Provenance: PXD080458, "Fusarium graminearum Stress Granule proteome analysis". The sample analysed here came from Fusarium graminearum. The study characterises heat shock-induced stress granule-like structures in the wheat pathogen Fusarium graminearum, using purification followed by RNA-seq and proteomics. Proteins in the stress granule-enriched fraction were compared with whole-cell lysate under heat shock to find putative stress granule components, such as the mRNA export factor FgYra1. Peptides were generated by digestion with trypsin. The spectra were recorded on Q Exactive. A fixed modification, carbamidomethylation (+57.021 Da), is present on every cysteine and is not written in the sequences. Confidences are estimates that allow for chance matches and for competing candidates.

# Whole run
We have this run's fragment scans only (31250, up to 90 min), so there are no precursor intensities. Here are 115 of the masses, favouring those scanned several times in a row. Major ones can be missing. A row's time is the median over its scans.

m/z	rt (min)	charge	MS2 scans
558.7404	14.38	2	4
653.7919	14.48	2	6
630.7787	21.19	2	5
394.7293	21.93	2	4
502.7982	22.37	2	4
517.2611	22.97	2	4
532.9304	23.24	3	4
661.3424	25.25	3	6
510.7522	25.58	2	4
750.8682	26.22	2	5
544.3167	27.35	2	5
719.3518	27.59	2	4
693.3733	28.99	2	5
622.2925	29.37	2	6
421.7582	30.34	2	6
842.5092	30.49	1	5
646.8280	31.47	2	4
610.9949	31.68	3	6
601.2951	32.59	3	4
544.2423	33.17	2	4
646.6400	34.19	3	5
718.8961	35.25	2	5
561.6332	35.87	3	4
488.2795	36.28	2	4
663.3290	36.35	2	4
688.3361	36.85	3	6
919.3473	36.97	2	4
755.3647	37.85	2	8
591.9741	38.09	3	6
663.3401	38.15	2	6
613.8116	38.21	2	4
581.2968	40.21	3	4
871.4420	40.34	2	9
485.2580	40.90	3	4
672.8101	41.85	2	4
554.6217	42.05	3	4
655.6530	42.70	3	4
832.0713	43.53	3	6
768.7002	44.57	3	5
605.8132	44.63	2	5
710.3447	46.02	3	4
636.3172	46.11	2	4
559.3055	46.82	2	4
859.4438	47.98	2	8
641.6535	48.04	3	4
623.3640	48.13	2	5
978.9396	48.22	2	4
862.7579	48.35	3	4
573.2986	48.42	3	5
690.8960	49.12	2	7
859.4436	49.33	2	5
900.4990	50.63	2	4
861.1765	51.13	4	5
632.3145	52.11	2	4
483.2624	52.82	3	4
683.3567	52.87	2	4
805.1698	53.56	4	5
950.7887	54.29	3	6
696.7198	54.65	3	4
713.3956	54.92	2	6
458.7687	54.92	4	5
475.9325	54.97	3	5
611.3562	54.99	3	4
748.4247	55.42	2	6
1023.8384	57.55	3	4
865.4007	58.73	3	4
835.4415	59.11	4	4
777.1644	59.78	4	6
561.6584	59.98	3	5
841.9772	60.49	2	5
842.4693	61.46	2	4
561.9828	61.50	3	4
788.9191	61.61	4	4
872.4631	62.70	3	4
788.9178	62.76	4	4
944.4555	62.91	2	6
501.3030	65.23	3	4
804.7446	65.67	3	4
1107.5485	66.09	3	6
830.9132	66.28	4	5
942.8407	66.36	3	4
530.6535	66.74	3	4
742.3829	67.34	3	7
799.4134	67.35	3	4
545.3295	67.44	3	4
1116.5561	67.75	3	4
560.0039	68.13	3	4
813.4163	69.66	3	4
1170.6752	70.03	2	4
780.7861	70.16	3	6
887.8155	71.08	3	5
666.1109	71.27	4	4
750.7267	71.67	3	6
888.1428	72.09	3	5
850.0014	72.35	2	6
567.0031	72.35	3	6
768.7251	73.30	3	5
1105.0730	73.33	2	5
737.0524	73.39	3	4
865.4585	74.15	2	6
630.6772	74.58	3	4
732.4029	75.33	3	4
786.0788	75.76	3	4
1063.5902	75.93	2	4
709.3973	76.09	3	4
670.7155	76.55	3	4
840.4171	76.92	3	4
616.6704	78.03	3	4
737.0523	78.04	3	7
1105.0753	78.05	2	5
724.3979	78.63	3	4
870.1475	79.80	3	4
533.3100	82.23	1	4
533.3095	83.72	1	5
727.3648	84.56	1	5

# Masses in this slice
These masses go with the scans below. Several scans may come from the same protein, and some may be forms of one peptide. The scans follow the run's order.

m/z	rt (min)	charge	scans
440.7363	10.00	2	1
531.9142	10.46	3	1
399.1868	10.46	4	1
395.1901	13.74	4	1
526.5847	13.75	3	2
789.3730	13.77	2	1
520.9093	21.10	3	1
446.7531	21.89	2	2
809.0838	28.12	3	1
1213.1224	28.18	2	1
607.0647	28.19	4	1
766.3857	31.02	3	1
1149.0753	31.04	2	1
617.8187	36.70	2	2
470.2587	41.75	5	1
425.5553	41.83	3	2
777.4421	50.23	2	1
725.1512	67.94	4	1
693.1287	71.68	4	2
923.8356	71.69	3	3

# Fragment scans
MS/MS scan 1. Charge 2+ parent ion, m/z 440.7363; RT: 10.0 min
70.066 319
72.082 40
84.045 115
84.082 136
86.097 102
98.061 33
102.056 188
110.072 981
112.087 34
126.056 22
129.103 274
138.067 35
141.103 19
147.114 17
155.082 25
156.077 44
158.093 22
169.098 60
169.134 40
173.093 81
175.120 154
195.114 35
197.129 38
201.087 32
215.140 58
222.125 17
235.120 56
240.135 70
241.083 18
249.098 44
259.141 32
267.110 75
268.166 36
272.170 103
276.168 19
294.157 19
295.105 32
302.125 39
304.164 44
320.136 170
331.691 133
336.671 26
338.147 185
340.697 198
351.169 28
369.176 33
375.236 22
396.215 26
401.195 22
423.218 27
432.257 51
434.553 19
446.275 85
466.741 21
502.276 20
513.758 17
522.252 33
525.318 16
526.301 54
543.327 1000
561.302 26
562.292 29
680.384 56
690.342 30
What each peak is:
y1 +R 175.120
y2 +T 276.168
y3 +V 375.236
y4 +A 446.275
y5 +P 543.327
y5++ 272.170
y6 +H 680.384
y6++ 340.697
b2 +AE 201.087
b3 +H 338.147
y1-NH3 158.093
y2-NH3 259.141
y5-H2O 525.318
y5-NH3 526.301
y6-H2O++ 331.691
y7-H2O++ 396.215
b3-H2O 320.136
a2 173.093
internal PA-CO 141.103
internal PA 169.098
internal HP 235.120
internal EH-H2O 249.098
internal EH 267.110
internal PAV 268.166
P immonium 70.066
V immonium 72.082
E-H2O immonium 84.045
E immonium 102.056
H immonium 110.072
R-NH3 immonium 112.087
Sequence: AEHPAVTR
P(correct): 99%

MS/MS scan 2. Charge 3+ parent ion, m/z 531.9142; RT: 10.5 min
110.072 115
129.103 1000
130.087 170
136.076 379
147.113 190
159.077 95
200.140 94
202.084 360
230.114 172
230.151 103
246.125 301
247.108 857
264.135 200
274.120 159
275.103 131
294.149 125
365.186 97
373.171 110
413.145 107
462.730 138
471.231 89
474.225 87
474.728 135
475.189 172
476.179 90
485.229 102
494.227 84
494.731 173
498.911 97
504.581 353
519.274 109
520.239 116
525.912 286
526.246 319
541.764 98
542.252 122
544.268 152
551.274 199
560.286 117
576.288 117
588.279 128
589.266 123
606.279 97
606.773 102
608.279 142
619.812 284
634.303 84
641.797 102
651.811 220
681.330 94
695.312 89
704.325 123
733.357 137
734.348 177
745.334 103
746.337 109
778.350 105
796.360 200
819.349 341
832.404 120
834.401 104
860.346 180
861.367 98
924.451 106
What each peak is:
y1 +K 147.113
y2 +M(ox) 294.149
y3 +A 365.186
y4 +E 494.227
y5 +N 608.279
y6 +H 745.334
y6++ 373.171
y8++ +KD 494.731
y9++ +I 551.274
y11++ +SN 651.811
y1-H2O 129.103
y1-NH3 130.087
y2-CH4SO 230.151
y6-CH4SO 681.330
y7-CH4SO 796.360
y8-CH4SO 924.451
y8-CH4SO++ 462.730
y9-CH4SO++ 519.274
y11-CH4SO++ 619.812
b2-H2O 274.120
b2-NH3 275.103
b4-H2O 475.189
b4-NH3 476.179
b5-H2O 588.279
b5-NH3 589.266
b8-NH3++ 485.229
b9-H2O++ 541.764
b9-NH3++ 542.252
b10-NH3++ 606.773
b11-H2O++ 641.797
a2 264.135
prec-H2O+++ 525.912
prec-NH3+++ 526.246
internal SN 202.084
H immonium 110.072
Y immonium 136.076
Sequence: QYSNIKDHNEAM(ox)K
P(correct): 99%

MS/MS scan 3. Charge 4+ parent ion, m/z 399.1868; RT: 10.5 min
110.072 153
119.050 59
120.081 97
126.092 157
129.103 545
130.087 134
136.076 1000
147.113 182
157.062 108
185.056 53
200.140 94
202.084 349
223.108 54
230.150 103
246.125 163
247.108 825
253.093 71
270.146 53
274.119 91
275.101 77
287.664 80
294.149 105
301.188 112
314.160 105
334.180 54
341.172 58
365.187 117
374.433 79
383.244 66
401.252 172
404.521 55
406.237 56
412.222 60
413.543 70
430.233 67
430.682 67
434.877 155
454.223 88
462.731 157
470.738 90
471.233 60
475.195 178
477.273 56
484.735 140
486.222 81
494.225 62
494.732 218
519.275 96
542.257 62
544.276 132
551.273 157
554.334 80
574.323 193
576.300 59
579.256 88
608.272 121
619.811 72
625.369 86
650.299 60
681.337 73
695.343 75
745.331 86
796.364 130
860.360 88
Same neutral mass as scan 2, in a different charge state and at about the same time. Shared peaks include that scan's y1, y2, y3, y4, y5, y6, y8++ and y9++.
What each peak is:
y1 +K 147.113
y2 +M(ox) 294.149
y3 +A 365.187
y4 +E 494.225
y5 +N 608.272
y6 +H 745.331
y7 +D 860.360
y7++ 430.682
y8++ +K 494.732
y9++ +I 551.273
y11+++ +SN 434.877
y1-H2O 129.103
y1-NH3 130.087
y2-CH4SO 230.150
y3-CH4SO 301.188
y4-CH4SO 430.233
y5-CH4SO 544.276
y6-CH4SO 681.337
y7-CH4SO 796.364
y8-CH4SO++ 462.731
y8-NH3++ 486.222
y9-CH4SO++ 519.275
b2-H2O 274.119
b2-NH3 275.101
b4-H2O 475.195
b8-H2O++ 484.735
H immonium 110.072
Y immonium 136.076
Sequence: QYSNIKDHNEAM(ox)K
P(correct): 99%

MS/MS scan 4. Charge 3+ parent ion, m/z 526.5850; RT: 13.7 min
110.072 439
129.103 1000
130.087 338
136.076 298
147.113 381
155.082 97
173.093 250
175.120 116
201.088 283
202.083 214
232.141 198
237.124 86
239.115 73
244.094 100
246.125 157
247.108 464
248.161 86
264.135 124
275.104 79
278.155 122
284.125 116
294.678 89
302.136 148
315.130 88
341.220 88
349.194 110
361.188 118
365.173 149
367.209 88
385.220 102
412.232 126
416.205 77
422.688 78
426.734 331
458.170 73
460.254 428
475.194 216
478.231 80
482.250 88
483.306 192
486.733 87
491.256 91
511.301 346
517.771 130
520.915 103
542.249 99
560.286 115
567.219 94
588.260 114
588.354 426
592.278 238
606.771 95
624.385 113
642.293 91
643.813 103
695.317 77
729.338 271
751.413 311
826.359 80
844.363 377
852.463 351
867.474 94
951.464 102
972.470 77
Relative to scan 3, this peptide measures about 15.98 Da lighter. Shared peaks include that scan's y1. Moved by the same mass: that scan's y3 to 349.194, y4 to 478.231, y5 to 592.278, y6 to 729.338, y7 to 844.363.
What each peak is:
y1 +K 147.113
y2 +M 278.155
y3 +A 349.194
y4 +E 478.231
y5 +N 592.278
y6 +H 729.338
y6++ 365.173
y7 +D 844.363
y7++ 422.688
y8++ +K 486.733
y11++ +SNI 643.813
y1-H2O 129.103
y1-NH3 130.087
y7-H2O 826.359
b2-NH3 275.104
b4-H2O 475.194
b7-H2O++ 416.205
b9-NH3++ 542.249
b10-NH3++ 606.771
b11-NH3++ 642.293
a2 264.135
prec-NH3+++ 520.915
internal NEA 315.130
H immonium 110.072
Y immonium 136.076
Sequence: QYSNIKDHNEAMK
P(correct): 99%
Probable second peptide in the scan: RPASVINESHVHTK, charge 3, m/z 525.62; its peaks: y2 248.161, y3 385.220, b4 412.232, b5 511.301, b6 624.385, b8 867.474, y8 951.464

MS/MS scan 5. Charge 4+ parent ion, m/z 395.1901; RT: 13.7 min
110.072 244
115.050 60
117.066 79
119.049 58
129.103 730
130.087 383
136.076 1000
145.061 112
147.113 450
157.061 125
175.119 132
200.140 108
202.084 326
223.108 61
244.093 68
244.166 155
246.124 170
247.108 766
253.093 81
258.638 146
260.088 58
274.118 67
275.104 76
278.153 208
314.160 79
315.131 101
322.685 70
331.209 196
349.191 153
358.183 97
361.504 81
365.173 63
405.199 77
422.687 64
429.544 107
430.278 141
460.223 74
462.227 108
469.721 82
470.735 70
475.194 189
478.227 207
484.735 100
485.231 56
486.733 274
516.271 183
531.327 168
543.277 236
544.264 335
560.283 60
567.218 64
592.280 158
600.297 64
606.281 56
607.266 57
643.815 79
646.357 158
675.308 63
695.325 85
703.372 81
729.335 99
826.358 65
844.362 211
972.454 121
The same neutral mass as scan 4, in a different charge state and at about the same time. The peaks in common include that scan's y4, y5, y6, y6++, y7, y7++, y8++ and y11++.
What each peak is:
y1 +K 147.113
y2 +M 278.153
y3 +A 349.191
y4 +E 478.227
y5 +N 592.280
y6 +H 729.335
y6++ 365.173
y7 +D 844.362
y7++ 422.687
y8 +K 972.454
y8++ 486.733
y9++ +I 543.277
y10++ +N 600.297
y11++ +S 643.815
y11+++ 429.544
b5 606.281
y1-H2O 129.103
y1-NH3 130.087
y4-H2O 460.223
y7-H2O 826.358
b2-H2O 274.118
b2-NH3 275.104
b4-H2O 475.194
b8-H2O++ 484.735
b8-NH3++ 485.231
internal SN 202.084
internal NE 244.093
internal DH 253.093
internal NEA 315.131
H immonium 110.072
Y immonium 136.076
Sequence: QYSNIKDHNEAMK
P(correct): 99%

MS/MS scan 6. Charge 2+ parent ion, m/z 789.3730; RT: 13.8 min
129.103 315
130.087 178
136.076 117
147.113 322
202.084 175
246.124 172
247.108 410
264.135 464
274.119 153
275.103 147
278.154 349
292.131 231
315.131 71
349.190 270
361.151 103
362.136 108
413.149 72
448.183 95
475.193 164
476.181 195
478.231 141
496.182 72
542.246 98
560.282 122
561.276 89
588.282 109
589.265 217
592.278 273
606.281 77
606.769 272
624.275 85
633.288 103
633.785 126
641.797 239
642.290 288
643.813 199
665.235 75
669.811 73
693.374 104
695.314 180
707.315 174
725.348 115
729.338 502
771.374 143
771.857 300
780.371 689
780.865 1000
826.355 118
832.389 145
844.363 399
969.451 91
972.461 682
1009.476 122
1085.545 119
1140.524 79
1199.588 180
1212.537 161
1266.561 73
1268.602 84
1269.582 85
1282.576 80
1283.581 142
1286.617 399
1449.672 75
The same neutral mass as scan 5, in a different charge state and at about the same time. Recurring here: scan 5's y2, y3, y4, y5, y6, y7, y8 and y11++.
What each peak is:
y1 +K 147.113
y2 +M 278.154
y3 +A 349.190
y4 +E 478.231
y5 +N 592.278
y6 +H 729.338
y7 +D 844.363
y8 +K 972.461
y9 +I 1085.545
y10 +N 1199.588
y11 +S 1286.617
y11++ 643.813
y12 +Y 1449.672
y12++ 725.348
b2 +QY 292.131
y1-H2O 129.103
y1-NH3 130.087
y7-H2O 826.355
y11-H2O 1268.602
y11-NH3 1269.582
b2-H2O 274.119
b2-NH3 275.103
b3-H2O 361.151
b3-NH3 362.136
b4-H2O 475.193
b4-NH3 476.181
b5-H2O 588.282
b5-NH3 589.265
b7-NH3 832.389
b8-NH3 969.451
b9-NH3++ 542.246
b10-NH3 1212.537
b10-NH3++ 606.769
b11-H2O 1282.576
b11-H2O++ 641.797
b11-NH3++ 642.290
b12-H2O++ 707.315
a2 264.135
prec-H2O++ 780.371
prec-NH3++ 780.865
internal SN 202.084
internal NEA 315.131
internal DHNE 496.182
Y immonium 136.076
Sequence: QYSNIKDHNEAMK
P(correct): 99%

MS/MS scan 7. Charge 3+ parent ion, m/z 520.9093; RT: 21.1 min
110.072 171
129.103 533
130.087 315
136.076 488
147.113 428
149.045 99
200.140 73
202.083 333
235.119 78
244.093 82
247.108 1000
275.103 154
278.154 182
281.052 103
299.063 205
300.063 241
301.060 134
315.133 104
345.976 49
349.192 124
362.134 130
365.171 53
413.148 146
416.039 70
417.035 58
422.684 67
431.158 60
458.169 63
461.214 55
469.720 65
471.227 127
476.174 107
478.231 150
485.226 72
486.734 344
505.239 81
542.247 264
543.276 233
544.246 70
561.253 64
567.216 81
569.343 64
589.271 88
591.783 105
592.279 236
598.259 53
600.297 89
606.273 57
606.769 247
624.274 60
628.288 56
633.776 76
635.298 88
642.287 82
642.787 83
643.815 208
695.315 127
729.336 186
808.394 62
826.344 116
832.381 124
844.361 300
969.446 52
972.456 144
Against scan 5, the neutral mass is about 17.03 Da lighter. The peaks in common include that scan's y6++, y7, y7++, y8, y8++, y9++, y10++ and y11++. Moved by the same mass: scan 5's b5 to 589.271.
What each peak is:
y1 +K 147.113
y2 +M 278.154
y3 +A 349.192
y4 +E 478.231
y5 +N 592.279
y6 +H 729.336
y6++ 365.171
y7 +D 844.361
y7++ 422.684
y8 +K 972.456
y8++ 486.734
y9++ +I 543.276
y10++ +N 600.297
y11++ +S 643.815
b2 +(pyro)-QY 275.103
b3 +S 362.134
b4 +N 476.174
b5 +I 589.271
b7 +KD 832.381
b8 +H 969.446
b8++ 485.226
b9++ +N 542.247
b10++ +E 606.769
b11++ +A 642.287
y1-H2O 129.103
y1-NH3 130.087
y4-NH3 461.214
y7-H2O 826.344
y10-NH3++ 591.783
y11-NH3++ 635.298
b4-H2O 458.169
b10-NH3++ 598.259
b11-NH3++ 633.776
a2 247.108
internal SN 202.083
internal NE 244.093
internal NEA 315.133
H immonium 110.072
Y immonium 136.076
b11++ isotope 642.787
Sequence: (pyro)-QYSNIKDHNEAMK
P(correct): 99%

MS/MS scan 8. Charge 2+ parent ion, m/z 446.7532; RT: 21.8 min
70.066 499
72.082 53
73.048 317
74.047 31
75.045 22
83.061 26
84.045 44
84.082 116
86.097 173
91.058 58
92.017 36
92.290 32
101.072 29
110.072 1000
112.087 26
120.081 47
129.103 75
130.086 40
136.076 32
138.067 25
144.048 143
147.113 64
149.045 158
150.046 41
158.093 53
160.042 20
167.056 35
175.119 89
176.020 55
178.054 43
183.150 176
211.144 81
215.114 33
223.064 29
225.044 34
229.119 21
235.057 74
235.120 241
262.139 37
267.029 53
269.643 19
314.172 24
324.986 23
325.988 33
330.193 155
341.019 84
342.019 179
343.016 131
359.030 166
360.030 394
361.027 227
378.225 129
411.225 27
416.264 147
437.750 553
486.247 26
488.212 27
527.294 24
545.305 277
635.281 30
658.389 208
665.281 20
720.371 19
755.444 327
What each peak is:
y1 +R 175.119
y4 +ALG 416.264
y5 +E 545.305
y6 +L 658.389
y7 +P 755.444
y7++ 378.225
b2 +HP 235.120
y1-NH3 158.093
y2-NH3 215.114
y5-H2O 527.294
b3-H2O 330.193
prec-H2O++ 437.750
internal PL-CO 183.150
internal PL 211.144
internal LEA 314.172
internal PLEA 411.225
P immonium 70.066
E-H2O immonium 84.045
L/I immonium 86.097
H immonium 110.072
R-NH3 immonium 112.087
Sequence: HPLEALGR
P(correct): 99%

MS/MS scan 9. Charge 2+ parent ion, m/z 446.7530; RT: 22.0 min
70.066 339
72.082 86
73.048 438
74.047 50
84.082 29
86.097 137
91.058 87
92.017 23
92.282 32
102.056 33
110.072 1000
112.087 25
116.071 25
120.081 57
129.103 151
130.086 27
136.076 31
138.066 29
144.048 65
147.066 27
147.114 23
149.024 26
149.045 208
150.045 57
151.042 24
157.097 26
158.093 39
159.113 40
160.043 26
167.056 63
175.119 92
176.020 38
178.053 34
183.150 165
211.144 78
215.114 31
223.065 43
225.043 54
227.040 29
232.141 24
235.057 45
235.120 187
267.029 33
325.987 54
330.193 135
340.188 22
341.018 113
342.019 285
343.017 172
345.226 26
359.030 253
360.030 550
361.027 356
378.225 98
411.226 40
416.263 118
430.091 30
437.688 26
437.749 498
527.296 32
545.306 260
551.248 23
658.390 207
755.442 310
The same precursor as scan 8 and at about the same time. Shared peaks include that scan's b2, y1, y4, y5, y6, y7 and y7++.
What each peak is:
y1 +R 175.119
y2 +G 232.141
y3 +L 345.226
y4 +A 416.263
y5 +E 545.306
y6 +L 658.390
y7 +P 755.442
y7++ 378.225
b2 +HP 235.120
y1-NH3 158.093
y2-NH3 215.114
y5-H2O 527.296
b3-H2O 330.193
prec-H2O++ 437.749
internal PL-CO 183.150
internal PL 211.144
internal PLE 340.188
internal PLEA 411.226
P immonium 70.066
L/I immonium 86.097
E immonium 102.056
H immonium 110.072
R-NH3 immonium 112.087
Sequence: HPLEALGR
P(correct): 99%

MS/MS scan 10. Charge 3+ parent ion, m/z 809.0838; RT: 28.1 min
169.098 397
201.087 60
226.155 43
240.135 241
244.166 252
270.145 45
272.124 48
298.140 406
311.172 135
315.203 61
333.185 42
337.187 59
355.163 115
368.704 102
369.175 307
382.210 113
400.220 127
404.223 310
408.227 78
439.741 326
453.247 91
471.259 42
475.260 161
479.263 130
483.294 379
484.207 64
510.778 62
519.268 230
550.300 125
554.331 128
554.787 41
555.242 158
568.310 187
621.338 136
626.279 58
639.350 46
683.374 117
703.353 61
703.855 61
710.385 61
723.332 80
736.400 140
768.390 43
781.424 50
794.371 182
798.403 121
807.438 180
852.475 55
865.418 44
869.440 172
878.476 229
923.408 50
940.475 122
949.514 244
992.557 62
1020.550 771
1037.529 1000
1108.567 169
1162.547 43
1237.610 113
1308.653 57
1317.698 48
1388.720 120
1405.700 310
What each peak is:
y2 +PK 244.166
y3 +A 315.203
y5 +PA 483.294
y6 +A 554.331
y7 +E 683.374
y8 +D 798.403
y9 +A 869.440
y10 +A 940.475
y11 +P 1037.529
y11++ 519.268
y12 +A 1108.567
y12++ 554.787
y13 +E 1237.610
y14 +A 1308.653
y15 +P 1405.700
y15++ 703.353
b4 400.220
b6 +PA 568.310
b7++ +P 333.185
b8 +A 736.400
b8++ 368.704
b9 +A 807.438
b9++ 404.223
b10 +A 878.476
b10++ 439.741
b11 +A 949.514
b11++ 475.260
b12 +A 1020.550
b12++ 510.778
b16 1388.720
y2-H2O 226.155
b2-H2O 240.135
b3-H2O 311.172
b4-H2O 382.210
b5-H2O 479.263
b6-H2O 550.300
a12 992.557
internal AP 169.098
internal EA 201.087
internal EAA 272.124
internal PAE 298.140
internal APAP 337.187
internal PAAD 355.163
internal EAAP 369.175
internal PAPAA 408.227
internal PAAAAA 453.247
internal PAADE 484.207
internal PAADEA 555.242
y15++ isotope 703.855
Sequence: KEAAPAPAAAAAPAEAPAADEAPAAPK
P(correct): 99%

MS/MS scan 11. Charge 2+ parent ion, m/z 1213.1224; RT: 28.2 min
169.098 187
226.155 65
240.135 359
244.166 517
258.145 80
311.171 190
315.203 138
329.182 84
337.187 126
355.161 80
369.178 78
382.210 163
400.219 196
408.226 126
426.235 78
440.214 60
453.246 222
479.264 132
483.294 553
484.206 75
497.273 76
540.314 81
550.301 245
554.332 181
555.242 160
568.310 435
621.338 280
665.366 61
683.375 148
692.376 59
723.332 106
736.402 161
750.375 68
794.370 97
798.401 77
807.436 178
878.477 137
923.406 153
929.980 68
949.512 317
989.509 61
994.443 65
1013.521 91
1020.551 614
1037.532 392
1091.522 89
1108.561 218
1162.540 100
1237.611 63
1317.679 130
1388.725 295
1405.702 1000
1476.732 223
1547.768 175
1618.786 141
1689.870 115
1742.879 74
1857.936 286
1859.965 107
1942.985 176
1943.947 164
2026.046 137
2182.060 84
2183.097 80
Same neutral mass as scan 10, in a different charge state and at about the same time. The peaks in common include that scan's y5, y6, y7, y8, y11, y12, y13 and y15.
What each peak is:
y2 +PK 244.166
y3 +A 315.203
y5 +PA 483.294
y6 +A 554.332
y7 +E 683.375
y8 +D 798.401
y11 +PAA 1037.532
y12 +A 1108.561
y13 +E 1237.611
y15 +PA 1405.702
y16 +A 1476.732
y17 +A 1547.768
y19 +AA 1689.870
y21 +PA 1857.936
y23 +PA 2026.046
y23++ 1013.521
b2 +KE 258.145
b3 +A 329.182
b4 +A 400.219
b5 +P 497.273
b6 +A 568.310
b7 +P 665.366
b8 +A 736.402
b9 +A 807.436
b10 +A 878.477
b11 +A 949.512
b12 +A 1020.551
b15 +PAE 1317.679
b16 +A 1388.725
b20 1742.879
b25 2182.060
y2-H2O 226.155
b2-H2O 240.135
b3-H2O 311.171
b4-H2O 382.210
b5-H2O 479.264
b6-H2O 550.301
a6 540.314
internal AP 169.098
internal APAP 337.187
internal PAAD 355.161
internal EAAP 369.178
internal PAPAA 408.226
internal PAAAAA 453.246
internal PAADE 484.206
internal PAADEA 555.242
Sequence: KEAAPAPAAAAAPAEAPAADEAPAAPK
P(correct): 99%

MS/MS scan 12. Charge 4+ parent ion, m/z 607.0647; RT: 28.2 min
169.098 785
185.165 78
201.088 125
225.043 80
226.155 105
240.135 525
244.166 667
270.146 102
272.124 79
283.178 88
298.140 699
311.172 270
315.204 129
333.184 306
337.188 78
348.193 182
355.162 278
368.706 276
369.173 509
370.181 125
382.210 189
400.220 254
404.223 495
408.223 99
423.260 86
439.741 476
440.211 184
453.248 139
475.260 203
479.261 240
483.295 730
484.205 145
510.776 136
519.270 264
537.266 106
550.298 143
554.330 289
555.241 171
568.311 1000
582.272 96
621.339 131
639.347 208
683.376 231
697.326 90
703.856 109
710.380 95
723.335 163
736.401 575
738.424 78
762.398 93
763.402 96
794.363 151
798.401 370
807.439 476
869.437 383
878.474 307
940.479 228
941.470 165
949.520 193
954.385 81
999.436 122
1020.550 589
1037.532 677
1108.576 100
The same neutral mass as scan 10, at another charge and at about the same time. Shared peaks include that scan's y6, y7, y8, y9, y10, y11, y11++ and y12.
What each peak is:
y2 +PK 244.166
y3 +A 315.204
y5 +PA 483.295
y6 +A 554.330
y7 +E 683.376
y8 +D 798.401
y9 +A 869.437
y10 +A 940.479
y11 +P 1037.532
y11++ 519.270
y12 +A 1108.576
b4 400.220
b6 +PA 568.311
b7++ +P 333.184
b8 +A 736.401
b8++ 368.706
b9 +A 807.439
b9++ 404.223
b10 +A 878.474
b10++ 439.741
b11 +A 949.520
b11++ 475.260
b12 +A 1020.550
b12++ 510.776
y2-H2O 226.155
b2-H2O 240.135
b3-H2O 311.172
b4-H2O 382.210
b5-H2O 479.261
b6-H2O 550.298
internal AP 169.098
internal EA 201.088
internal EAA 272.124
internal PAE 298.140
internal APAP 337.188
internal PAAD 355.162
internal PAPAA 408.223
internal PAAAAA 453.248
internal PAADE 484.205
internal PAEAPA 537.266
internal PAADEA 555.241
Sequence: KEAAPAPAAAAAPAEAPAADEAPAAPK
P(correct): 99%

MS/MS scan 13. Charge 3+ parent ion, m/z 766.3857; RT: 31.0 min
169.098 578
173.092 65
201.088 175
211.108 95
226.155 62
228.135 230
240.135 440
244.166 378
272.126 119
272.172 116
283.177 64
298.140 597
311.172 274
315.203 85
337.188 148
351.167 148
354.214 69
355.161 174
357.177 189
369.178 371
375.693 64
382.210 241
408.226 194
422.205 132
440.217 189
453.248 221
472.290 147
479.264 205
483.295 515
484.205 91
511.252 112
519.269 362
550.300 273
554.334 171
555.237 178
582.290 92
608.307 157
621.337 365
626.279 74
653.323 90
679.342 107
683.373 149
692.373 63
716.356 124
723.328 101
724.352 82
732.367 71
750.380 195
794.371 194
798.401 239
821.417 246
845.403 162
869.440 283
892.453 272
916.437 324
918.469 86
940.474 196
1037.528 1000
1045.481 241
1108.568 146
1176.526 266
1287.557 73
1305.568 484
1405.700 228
Relative to scan 10, the neutral mass is about 128.09 Da lighter. Recurring here: that scan's y7, y8, y9, y10, y11, y11++, y12 and y15. Moved by the same mass: scan 10's b4 to 272.126 (b3 here), b6 to 440.217 (b5 here), b8 to 608.307 (b7 here), b9 to 679.342 (b8 here), b10 to 750.380 (b9 here).
What each peak is:
y2 +PK 244.166
y3 +A 315.203
y5 +PA 483.295
y6 +A 554.334
y7 +E 683.373
y8 +D 798.401
y9 +A 869.440
y10 +A 940.474
y11 +P 1037.528
y11++ 519.269
y12 +A 1108.568
y15 +PAE 1405.700
b2 +EA 201.088
b3 +A 272.126
b4 +P 369.178
b5 +A 440.217
b7 +PA 608.307
b8 +A 679.342
b9 +A 750.380
b10 +A 821.417
b11 +A 892.453
y2-H2O 226.155
b4-H2O 351.167
b5-H2O 422.205
b9-H2O 732.367
a2 173.092
internal AP 169.098
internal AAP 240.135
internal PAE 298.140
internal AAPA 311.172
internal APAP 337.188
internal PAAD 355.161
internal PAAAA 382.210
internal PAPAA 408.226
internal PAAAAA 453.248
internal PAPAAA 479.264
internal PAADE 484.205
Sequence: EAAPAPAAAAAPAEAPAADEAPAAPK
P(correct): 99%
Probable second peptide in the scan: VQEMEAEEDSLPR, charge 2, m/z 766.85; its peaks: b2 228.135, y2 272.172, b3 357.177, y4 472.290, y6 716.356, y7 845.403, y8 916.437, y9 1045.481, y10 1176.526, y11 1305.568

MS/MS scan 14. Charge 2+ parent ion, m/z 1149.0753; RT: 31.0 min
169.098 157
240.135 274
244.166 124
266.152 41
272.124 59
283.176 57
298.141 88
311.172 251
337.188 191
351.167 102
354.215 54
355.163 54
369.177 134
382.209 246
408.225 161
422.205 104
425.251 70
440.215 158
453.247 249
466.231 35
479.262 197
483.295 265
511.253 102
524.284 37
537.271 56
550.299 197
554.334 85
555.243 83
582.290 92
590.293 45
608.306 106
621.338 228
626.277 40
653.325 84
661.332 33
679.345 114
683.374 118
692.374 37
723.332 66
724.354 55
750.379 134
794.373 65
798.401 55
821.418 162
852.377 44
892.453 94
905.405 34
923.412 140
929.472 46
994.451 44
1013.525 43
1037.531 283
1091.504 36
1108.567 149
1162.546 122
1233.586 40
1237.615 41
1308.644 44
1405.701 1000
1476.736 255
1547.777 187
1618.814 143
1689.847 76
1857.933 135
The same neutral mass as scan 13, in a different charge state and at about the same time. Recurring here: scan 13's y2, y5, y6, y7, y8, y11, y12 and y15.
What each peak is:
y2 +PK 244.166
y5 +PAA 483.295
y6 +A 554.334
y7 +E 683.374
y8 +D 798.401
y11 +PAA 1037.531
y12 +A 1108.567
y13 +E 1237.615
y14 +A 1308.644
y15 +P 1405.701
y16 +A 1476.736
y17 +A 1547.777
y18 +A 1618.814
y19 +A 1689.847
y21 +PA 1857.933
y21++ 929.472
y23++ +PA 1013.525
b3 +EAA 272.124
b4 +P 369.177
b5 +A 440.215
b6 +P 537.271
b7 +A 608.306
b8 +A 679.345
b9 +A 750.379
b10 +A 821.418
b11 +A 892.453
b4-H2O 351.167
b5-H2O 422.205
b7-H2O 590.293
b8-H2O 661.332
internal AP 169.098
internal AAP 240.135
internal PAP 266.152
internal PAE 298.141
internal AAPA 311.172
internal APAP 337.188
internal PAAD 355.163
internal PAAAA 382.209
internal PAPAA 408.225
internal PAAAAA 453.247
internal PAEAP 466.231
internal PAPAAA 479.262
internal PAADEA 555.243
Sequence: EAAPAPAAAAAPAEAPAADEAPAAPK
P(correct): 99%

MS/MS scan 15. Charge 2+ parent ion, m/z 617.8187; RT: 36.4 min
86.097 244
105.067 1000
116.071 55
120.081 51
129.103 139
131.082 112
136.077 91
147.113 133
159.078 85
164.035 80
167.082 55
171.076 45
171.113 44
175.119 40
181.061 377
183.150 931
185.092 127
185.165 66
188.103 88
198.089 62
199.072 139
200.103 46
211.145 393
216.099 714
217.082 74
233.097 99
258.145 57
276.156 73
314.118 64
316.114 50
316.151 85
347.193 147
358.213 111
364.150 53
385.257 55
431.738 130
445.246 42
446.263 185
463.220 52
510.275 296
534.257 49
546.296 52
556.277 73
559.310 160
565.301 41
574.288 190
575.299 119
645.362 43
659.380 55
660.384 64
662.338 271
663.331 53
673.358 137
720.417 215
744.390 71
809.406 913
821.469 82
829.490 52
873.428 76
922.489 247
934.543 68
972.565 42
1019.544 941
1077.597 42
What each peak is:
y1 +K 147.113
y2 +E 276.156
y3 +A 347.193
y4 +V 446.263
y5 +E 575.299
y6 +S 662.338
y7 +F 809.406
y8 +I 922.489
y9 +P 1019.544
y9++ 510.275
b2 +SQ 216.099
y1-H2O 129.103
y2-H2O 258.145
y10-H2O++ 565.301
b2-H2O 198.089
b2-NH3 199.072
b5-NH3 556.277
a2 188.103
internal VA 171.113
internal PI-CO 183.150
internal PI 211.145
internal SE 217.082
internal SEV 316.151
internal PIF 358.213
internal FSE 364.150
internal PIFS 445.246
internal FSEV 463.220
internal PIFSE 574.288
internal PIFSEV 673.358
L/I immonium 86.097
F immonium 120.081
Sequence: SQPIFSEVAEK
P(correct): 99%

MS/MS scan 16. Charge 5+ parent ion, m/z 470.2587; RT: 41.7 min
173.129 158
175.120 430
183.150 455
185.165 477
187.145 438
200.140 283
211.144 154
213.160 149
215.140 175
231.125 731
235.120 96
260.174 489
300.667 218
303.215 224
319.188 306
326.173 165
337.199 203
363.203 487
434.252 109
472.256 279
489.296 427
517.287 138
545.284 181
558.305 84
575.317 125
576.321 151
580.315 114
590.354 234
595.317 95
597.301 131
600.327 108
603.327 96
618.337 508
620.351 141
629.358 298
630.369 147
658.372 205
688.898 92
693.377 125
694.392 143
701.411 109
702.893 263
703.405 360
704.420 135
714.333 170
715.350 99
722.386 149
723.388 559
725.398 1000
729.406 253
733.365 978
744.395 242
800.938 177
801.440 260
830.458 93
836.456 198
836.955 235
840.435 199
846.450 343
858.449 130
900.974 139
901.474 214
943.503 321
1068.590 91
What each peak is:
y1 +R 175.120
y2 +K 303.215
y3 +W 489.296
y4 +E 618.337
y5 +D 733.365
y6 +L 846.450
y7 +P 943.503
y7++ 472.256
y12++ 744.395
y13++ +L 800.938
y14++ +A 836.456
y15++ +E 900.974
b2 +AK 200.140
b3 +H 337.199
b4 +P 434.252
b12++ 629.358
b13++ +F 702.893
y4-H2O 600.327
y4-H2O++ 300.667
y5-H2O 715.350
b3-H2O 319.188
b6-H2O 658.372
b7-H2O 729.406
b12-H2O++ 620.351
internal PL-CO 183.150
internal PL 211.144
internal HP 235.120
internal PLD 326.173
y13++ isotope 801.440
y14++ isotope 836.955
y15++ isotope 901.474
Sequence: AKHPLEALGRPSFPLDEWKR
P(correct): 99%

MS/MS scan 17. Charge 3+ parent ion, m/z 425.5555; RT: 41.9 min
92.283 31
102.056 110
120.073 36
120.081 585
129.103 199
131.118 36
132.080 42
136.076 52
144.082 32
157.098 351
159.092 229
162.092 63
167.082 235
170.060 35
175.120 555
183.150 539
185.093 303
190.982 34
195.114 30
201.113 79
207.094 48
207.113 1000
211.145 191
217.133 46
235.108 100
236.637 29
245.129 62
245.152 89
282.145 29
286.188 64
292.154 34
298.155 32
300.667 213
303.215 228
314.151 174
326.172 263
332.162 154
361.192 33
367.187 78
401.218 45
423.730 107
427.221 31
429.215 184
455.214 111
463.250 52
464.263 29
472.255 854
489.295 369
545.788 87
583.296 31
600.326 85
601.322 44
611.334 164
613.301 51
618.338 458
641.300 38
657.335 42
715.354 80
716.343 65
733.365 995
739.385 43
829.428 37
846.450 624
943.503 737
Compared with scan 16, the neutral mass is about 1072.61 Da lighter. Shared peaks include that scan's y1, y2, y3, y4, y5, y6, y7 and y7++.
What each peak is:
y1 +R 175.120
y2 +K 303.215
y3 +W 489.295
y3++ 245.152
y4 +E 618.338
y5 +D 733.365
y5++ 367.187
y6 +L 846.450
y6++ 423.730
y7 +P 943.503
y7++ 472.255
y8++ +F 545.788
b2 +PS 185.093
b3 +F 332.162
b4 +P 429.215
y2-NH3 286.188
y3-NH3++ 236.637
y4-H2O 600.326
y4-H2O++ 300.667
y5-H2O 715.354
y5-NH3 716.343
y6-NH3 829.428
y7-H2O++ 463.250
b2-H2O 167.082
b3-H2O 314.151
a2 157.098
a4 401.218
internal PL-CO 183.150
internal SF-CO 207.113
internal PL 211.145
internal FP-CO 217.133
internal SF 235.108
internal FP 245.129
internal PLD 326.172
internal PLDE 455.214
internal PLDEW 641.300
E immonium 102.056
F immonium 120.081
W immonium 159.092
Sequence: PSFPLDEWKR
P(correct): 99%

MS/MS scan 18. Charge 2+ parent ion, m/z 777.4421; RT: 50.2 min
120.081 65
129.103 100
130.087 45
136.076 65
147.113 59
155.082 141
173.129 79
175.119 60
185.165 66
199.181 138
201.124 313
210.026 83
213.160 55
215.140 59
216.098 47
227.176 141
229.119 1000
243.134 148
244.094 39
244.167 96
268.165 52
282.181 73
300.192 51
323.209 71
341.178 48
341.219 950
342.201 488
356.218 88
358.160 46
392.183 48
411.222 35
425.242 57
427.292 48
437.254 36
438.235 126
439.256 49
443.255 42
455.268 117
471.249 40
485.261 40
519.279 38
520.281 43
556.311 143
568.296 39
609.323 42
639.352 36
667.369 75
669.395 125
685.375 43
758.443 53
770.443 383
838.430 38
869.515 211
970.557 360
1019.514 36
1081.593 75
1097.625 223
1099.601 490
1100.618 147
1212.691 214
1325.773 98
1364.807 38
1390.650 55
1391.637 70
What each peak is:
y1 +K 147.113
y2 +P 244.167
y3 +P 341.219
y5 +TN 556.311
y6 +L 669.395
y7 +T 770.443
y8 +V 869.515
y9 +T 970.557
y10 +E 1099.601
y11 +L 1212.691
y12 +L 1325.773
b2 +VE 229.119
b3 +L 342.201
b6 +LET 685.375
y1-H2O 129.103
y1-NH3 130.087
y3-H2O 323.209
y4-H2O 437.254
y4-NH3 438.235
b6-H2O 667.369
a2 201.124
internal LL-CO 199.181
internal TL 215.140
internal TN 216.098
internal LL 227.176
internal EL 243.134
internal ELL 356.218
internal LETV 443.255
internal ELLE 485.261
Sequence: VELLETVTLTNPPK
P(correct): 99%

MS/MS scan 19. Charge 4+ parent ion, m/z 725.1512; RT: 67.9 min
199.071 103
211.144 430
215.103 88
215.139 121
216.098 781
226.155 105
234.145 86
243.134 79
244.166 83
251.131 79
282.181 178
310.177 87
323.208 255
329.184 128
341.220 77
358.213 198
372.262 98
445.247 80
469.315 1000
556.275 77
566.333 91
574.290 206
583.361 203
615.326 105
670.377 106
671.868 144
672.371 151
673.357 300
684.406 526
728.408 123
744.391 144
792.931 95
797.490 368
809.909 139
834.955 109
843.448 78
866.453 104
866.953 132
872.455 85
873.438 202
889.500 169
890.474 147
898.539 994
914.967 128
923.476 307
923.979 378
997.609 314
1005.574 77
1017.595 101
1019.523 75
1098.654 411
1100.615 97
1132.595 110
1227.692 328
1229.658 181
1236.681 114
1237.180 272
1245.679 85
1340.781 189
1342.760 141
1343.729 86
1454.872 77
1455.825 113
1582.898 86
What each peak is:
y3 +PKK 372.262
y4 +P 469.315
y5 +N 583.361
y6 +T 684.406
y7 +L 797.490
y8 +T 898.539
y9 +V 997.609
y10 +T 1098.654
y11 +E 1227.692
y12 +L 1340.781
y14 +EL 1582.898
y18++ 1005.574
y22++ 1236.681
b2 +SQ 216.098
y5-NH3 566.333
b2-NH3 199.071
b5-NH3 556.275
internal PI 211.144
internal TL 215.139
internal PK 226.155
internal EL 243.134
internal PPK 323.208
internal AEK 329.184
internal PIF 358.213
internal PIFS 445.247
internal PIFSE 574.290
internal PIFSEV 673.357
y22++ isotope 1237.180
Sequence: SQPIFSEVAEKVELLETVTLTNPPKK
P(correct): 98%

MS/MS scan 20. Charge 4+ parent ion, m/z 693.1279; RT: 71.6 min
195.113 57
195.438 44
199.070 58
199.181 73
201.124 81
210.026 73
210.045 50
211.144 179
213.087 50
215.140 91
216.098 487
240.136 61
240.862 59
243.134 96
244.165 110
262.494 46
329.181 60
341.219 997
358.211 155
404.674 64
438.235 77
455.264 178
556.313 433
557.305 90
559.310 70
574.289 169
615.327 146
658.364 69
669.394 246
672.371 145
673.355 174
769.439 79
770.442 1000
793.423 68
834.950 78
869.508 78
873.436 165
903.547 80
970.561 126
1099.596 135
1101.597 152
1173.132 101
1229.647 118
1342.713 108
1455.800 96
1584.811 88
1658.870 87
Against scan 19, the neutral mass is about 128.09 Da lighter. Recurring here: scan 19's b2. Shifted by that mass: scan 19's y3 to 244.165 (y2 here), y4 to 341.219 (y3 here), y5 to 455.264 (y4 here), y6 to 556.313 (y5 here), y7 to 669.394 (y6 here).
What each peak is:
y2 +PK 244.165
y3 +P 341.219
y4 +N 455.264
y5 +T 556.313
y6 +L 669.394
y7 +T 770.442
y8 +V 869.508
y9 +T 970.561
y10 +E 1099.596
b2 +SQ 216.098
y4-NH3 438.235
b2-NH3 199.070
internal PP 195.113
internal TV 201.124
internal PI 211.144
internal TL 215.140
internal EL 243.134
internal AEK 329.181
internal PIF 358.211
internal PIFSE 574.289
internal PIFSEV 673.355
Sequence: SQPIFSEVAEKVELLETVTLTNPPK
P(correct): 90%

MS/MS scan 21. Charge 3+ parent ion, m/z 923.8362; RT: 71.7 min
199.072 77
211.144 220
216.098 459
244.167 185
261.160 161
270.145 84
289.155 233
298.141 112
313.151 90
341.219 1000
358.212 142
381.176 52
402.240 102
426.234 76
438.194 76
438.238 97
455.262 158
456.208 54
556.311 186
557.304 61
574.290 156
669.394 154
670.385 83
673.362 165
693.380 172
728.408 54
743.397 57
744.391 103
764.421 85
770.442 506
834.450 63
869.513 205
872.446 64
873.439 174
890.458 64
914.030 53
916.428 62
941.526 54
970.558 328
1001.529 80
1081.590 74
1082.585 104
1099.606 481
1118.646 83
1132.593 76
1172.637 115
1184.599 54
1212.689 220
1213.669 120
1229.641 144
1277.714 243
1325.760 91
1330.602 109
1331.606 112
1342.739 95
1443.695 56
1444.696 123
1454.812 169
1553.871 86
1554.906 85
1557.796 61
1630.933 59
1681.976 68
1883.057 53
Same neutral mass as scan 20, in a different charge state and at about the same time. The peaks in common include scan 20's y3, y4, y5, y6, y7, y8, y9 and y10.
What each peak is:
y2 +PK 244.167
y3 +P 341.219
y4 +N 455.262
y5 +T 556.311
y6 +L 669.394
y7 +T 770.442
y8 +V 869.513
y9 +T 970.558
y10 +E 1099.606
y11 +L 1212.689
y12 +L 1325.760
y13 +E 1454.812
y14 +V 1553.871
y15 +K 1681.976
y17++ +AE 941.526
y21++ 1172.637
y23++ +PI 1277.714
b2 +SQ 216.098
b3 +P 313.151
b4 +I 426.234
y4-NH3 438.238
y5-NH3++ 270.145
y10-H2O 1081.590
y10-NH3 1082.585
b2-NH3 199.072
internal PI 211.144
internal IF 261.160
internal PIF 358.212
internal PIFSE 574.290
Sequence: SQPIFSEVAEKVELLETVTLTNPPK
P(correct): 99%

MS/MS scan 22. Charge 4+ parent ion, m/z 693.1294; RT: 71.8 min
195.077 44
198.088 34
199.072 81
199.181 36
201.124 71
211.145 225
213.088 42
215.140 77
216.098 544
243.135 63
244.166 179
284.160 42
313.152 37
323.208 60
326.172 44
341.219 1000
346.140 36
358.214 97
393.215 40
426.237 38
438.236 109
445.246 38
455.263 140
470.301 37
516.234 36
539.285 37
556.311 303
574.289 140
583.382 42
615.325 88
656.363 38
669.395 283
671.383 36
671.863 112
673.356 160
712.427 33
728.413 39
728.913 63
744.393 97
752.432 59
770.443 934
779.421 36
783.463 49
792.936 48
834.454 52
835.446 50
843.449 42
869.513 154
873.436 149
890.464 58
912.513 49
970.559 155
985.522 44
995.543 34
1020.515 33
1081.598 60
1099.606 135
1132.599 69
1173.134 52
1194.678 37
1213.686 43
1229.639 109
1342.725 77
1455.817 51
The same neutral mass as scan 21, in a different charge state and at about the same time. Recurring here: that scan's y3, y4, y5, y6, y7, y8, y9 and y10.
What each peak is:
y2 +PK 244.166
y3 +P 341.219
y4 +N 455.263
y5 +T 556.311
y6 +L 669.395
y7 +T 770.443
y8 +V 869.513
y9 +T 970.559
y10 +E 1099.606
b2 +SQ 216.098
b3 +P 313.152
b4 +I 426.237
b14++ 779.421
y3-H2O 323.208
y4-NH3 438.236
y5-NH3 539.285
y7-H2O 752.432
y10-H2O 1081.598
y11-H2O 1194.678
b2-H2O 198.088
b2-NH3 199.072
internal TV 201.124
internal PI 211.145
internal TL 215.140
internal EL 243.135
internal PIF 358.214
internal PIFS 445.246
internal KVEL 470.301
internal PIFSE 574.289
internal PIFSEV 673.356
Sequence: SQPIFSEVAEKVELLETVTLTNPPK
P(correct): 99%

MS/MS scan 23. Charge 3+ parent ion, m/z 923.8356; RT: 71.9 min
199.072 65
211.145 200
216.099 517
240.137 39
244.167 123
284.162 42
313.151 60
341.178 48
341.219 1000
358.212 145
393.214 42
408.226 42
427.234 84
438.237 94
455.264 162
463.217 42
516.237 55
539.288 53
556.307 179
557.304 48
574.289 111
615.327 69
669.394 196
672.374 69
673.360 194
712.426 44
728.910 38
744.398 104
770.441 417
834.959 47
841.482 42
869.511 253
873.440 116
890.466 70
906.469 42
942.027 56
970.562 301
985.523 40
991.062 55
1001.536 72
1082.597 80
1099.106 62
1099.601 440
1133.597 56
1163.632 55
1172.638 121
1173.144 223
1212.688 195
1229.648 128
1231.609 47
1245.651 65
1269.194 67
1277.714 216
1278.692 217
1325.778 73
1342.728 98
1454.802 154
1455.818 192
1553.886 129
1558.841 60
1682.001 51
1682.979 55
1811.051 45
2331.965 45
The same precursor as scan 21 and at about the same time. The peaks in common include that scan's y10, y11, y12, y13, y14, y15, y21++ and y23++.
What each peak is:
y2 +PK 244.167
y3 +P 341.219
y4 +N 455.264
y5 +T 556.307
y6 +L 669.394
y7 +T 770.441
y8 +V 869.511
y9 +T 970.562
y10 +E 1099.601
y11 +L 1212.688
y12 +L 1325.778
y13 +E 1454.802
y14 +V 1553.886
y15 +K 1682.001
y15++ 841.482
y18++ +VAE 991.062
y20++ +SE 1099.106
y21++ +F 1172.638
y23++ +PI 1277.714
b2 +SQ 216.099
b3 +P 313.151
y4-NH3 438.237
y5-NH3 539.288
y21-H2O++ 1163.632
y23-NH3++ 1269.194
b2-NH3 199.072
b4-H2O 408.226
internal PI 211.145
internal PIF 358.212
internal FSEV 463.217
internal PIFSE 574.289
internal PIFSEV 673.360
y21++ isotope 1173.144
y13 isotope 1455.818
Sequence: SQPIFSEVAEKVELLETVTLTNPPK
P(correct): 99%

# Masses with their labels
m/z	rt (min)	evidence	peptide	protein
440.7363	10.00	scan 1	AEHPAVTR	Uncharacterized protein (A0A2H3HCL8)
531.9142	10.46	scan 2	QYSNIKDHNEAM(ox)K	Uncharacterized protein (A0A2H3HCL8)
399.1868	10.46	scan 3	QYSNIKDHNEAM(ox)K	Uncharacterized protein (A0A2H3HCL8)
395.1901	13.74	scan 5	QYSNIKDHNEAMK	Uncharacterized protein (A0A2H3HCL8)
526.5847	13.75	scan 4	QYSNIKDHNEAMK	Uncharacterized protein (A0A2H3HCL8)
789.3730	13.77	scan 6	QYSNIKDHNEAMK	Uncharacterized protein (A0A2H3HCL8)
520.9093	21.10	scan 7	(pyro)-QYSNIKDHNEAMK	Uncharacterized protein (A0A2H3HCL8)
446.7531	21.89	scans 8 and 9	HPLEALGR	Uncharacterized protein (A0A2H3HCL8)
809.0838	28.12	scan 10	KEAAPAPAAAAAPAEAPAADEAPAAPK	Uncharacterized protein (A0A2H3HCL8)
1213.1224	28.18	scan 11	KEAAPAPAAAAAPAEAPAADEAPAAPK	Uncharacterized protein (A0A2H3HCL8)
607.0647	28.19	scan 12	KEAAPAPAAAAAPAEAPAADEAPAAPK	Uncharacterized protein (A0A2H3HCL8)
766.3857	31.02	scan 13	EAAPAPAAAAAPAEAPAADEAPAAPK	Uncharacterized protein (A0A2H3HCL8)
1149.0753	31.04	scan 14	EAAPAPAAAAAPAEAPAADEAPAAPK	Uncharacterized protein (A0A2H3HCL8)
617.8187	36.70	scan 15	SQPIFSEVAEK	Uncharacterized protein (A0A2H3HCL8)
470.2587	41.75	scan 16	AKHPLEALGRPSFPLDEWKR	Uncharacterized protein (A0A2H3HCL8)
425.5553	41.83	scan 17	PSFPLDEWKR	Uncharacterized protein (A0A2H3HCL8)
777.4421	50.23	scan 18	VELLETVTLTNPPK	Uncharacterized protein (A0A2H3HCL8)
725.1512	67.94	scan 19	SQPIFSEVAEKVELLETVTLTNPPKK	Uncharacterized protein (A0A2H3HCL8)
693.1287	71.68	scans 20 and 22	SQPIFSEVAEKVELLETVTLTNPPK	Uncharacterized protein (A0A2H3HCL8)
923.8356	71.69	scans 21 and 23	SQPIFSEVAEKVELLETVTLTNPPK	Uncharacterized protein (A0A2H3HCL8)

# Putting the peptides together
- Scans 1, 2, 3, 4, 5, 6, 7, 8, 9, 10, 11, 12, 13, 14, 15, 16, 17, 18, 19, 20, 21, 22 and 23: 11 peptides of Uncharacterized protein (FUG_LOCUS421355, A0A2H3HCL8, Gibberella zeae). These scans cover residues 180-187, 194-219 and 237-296 of its 425 residues.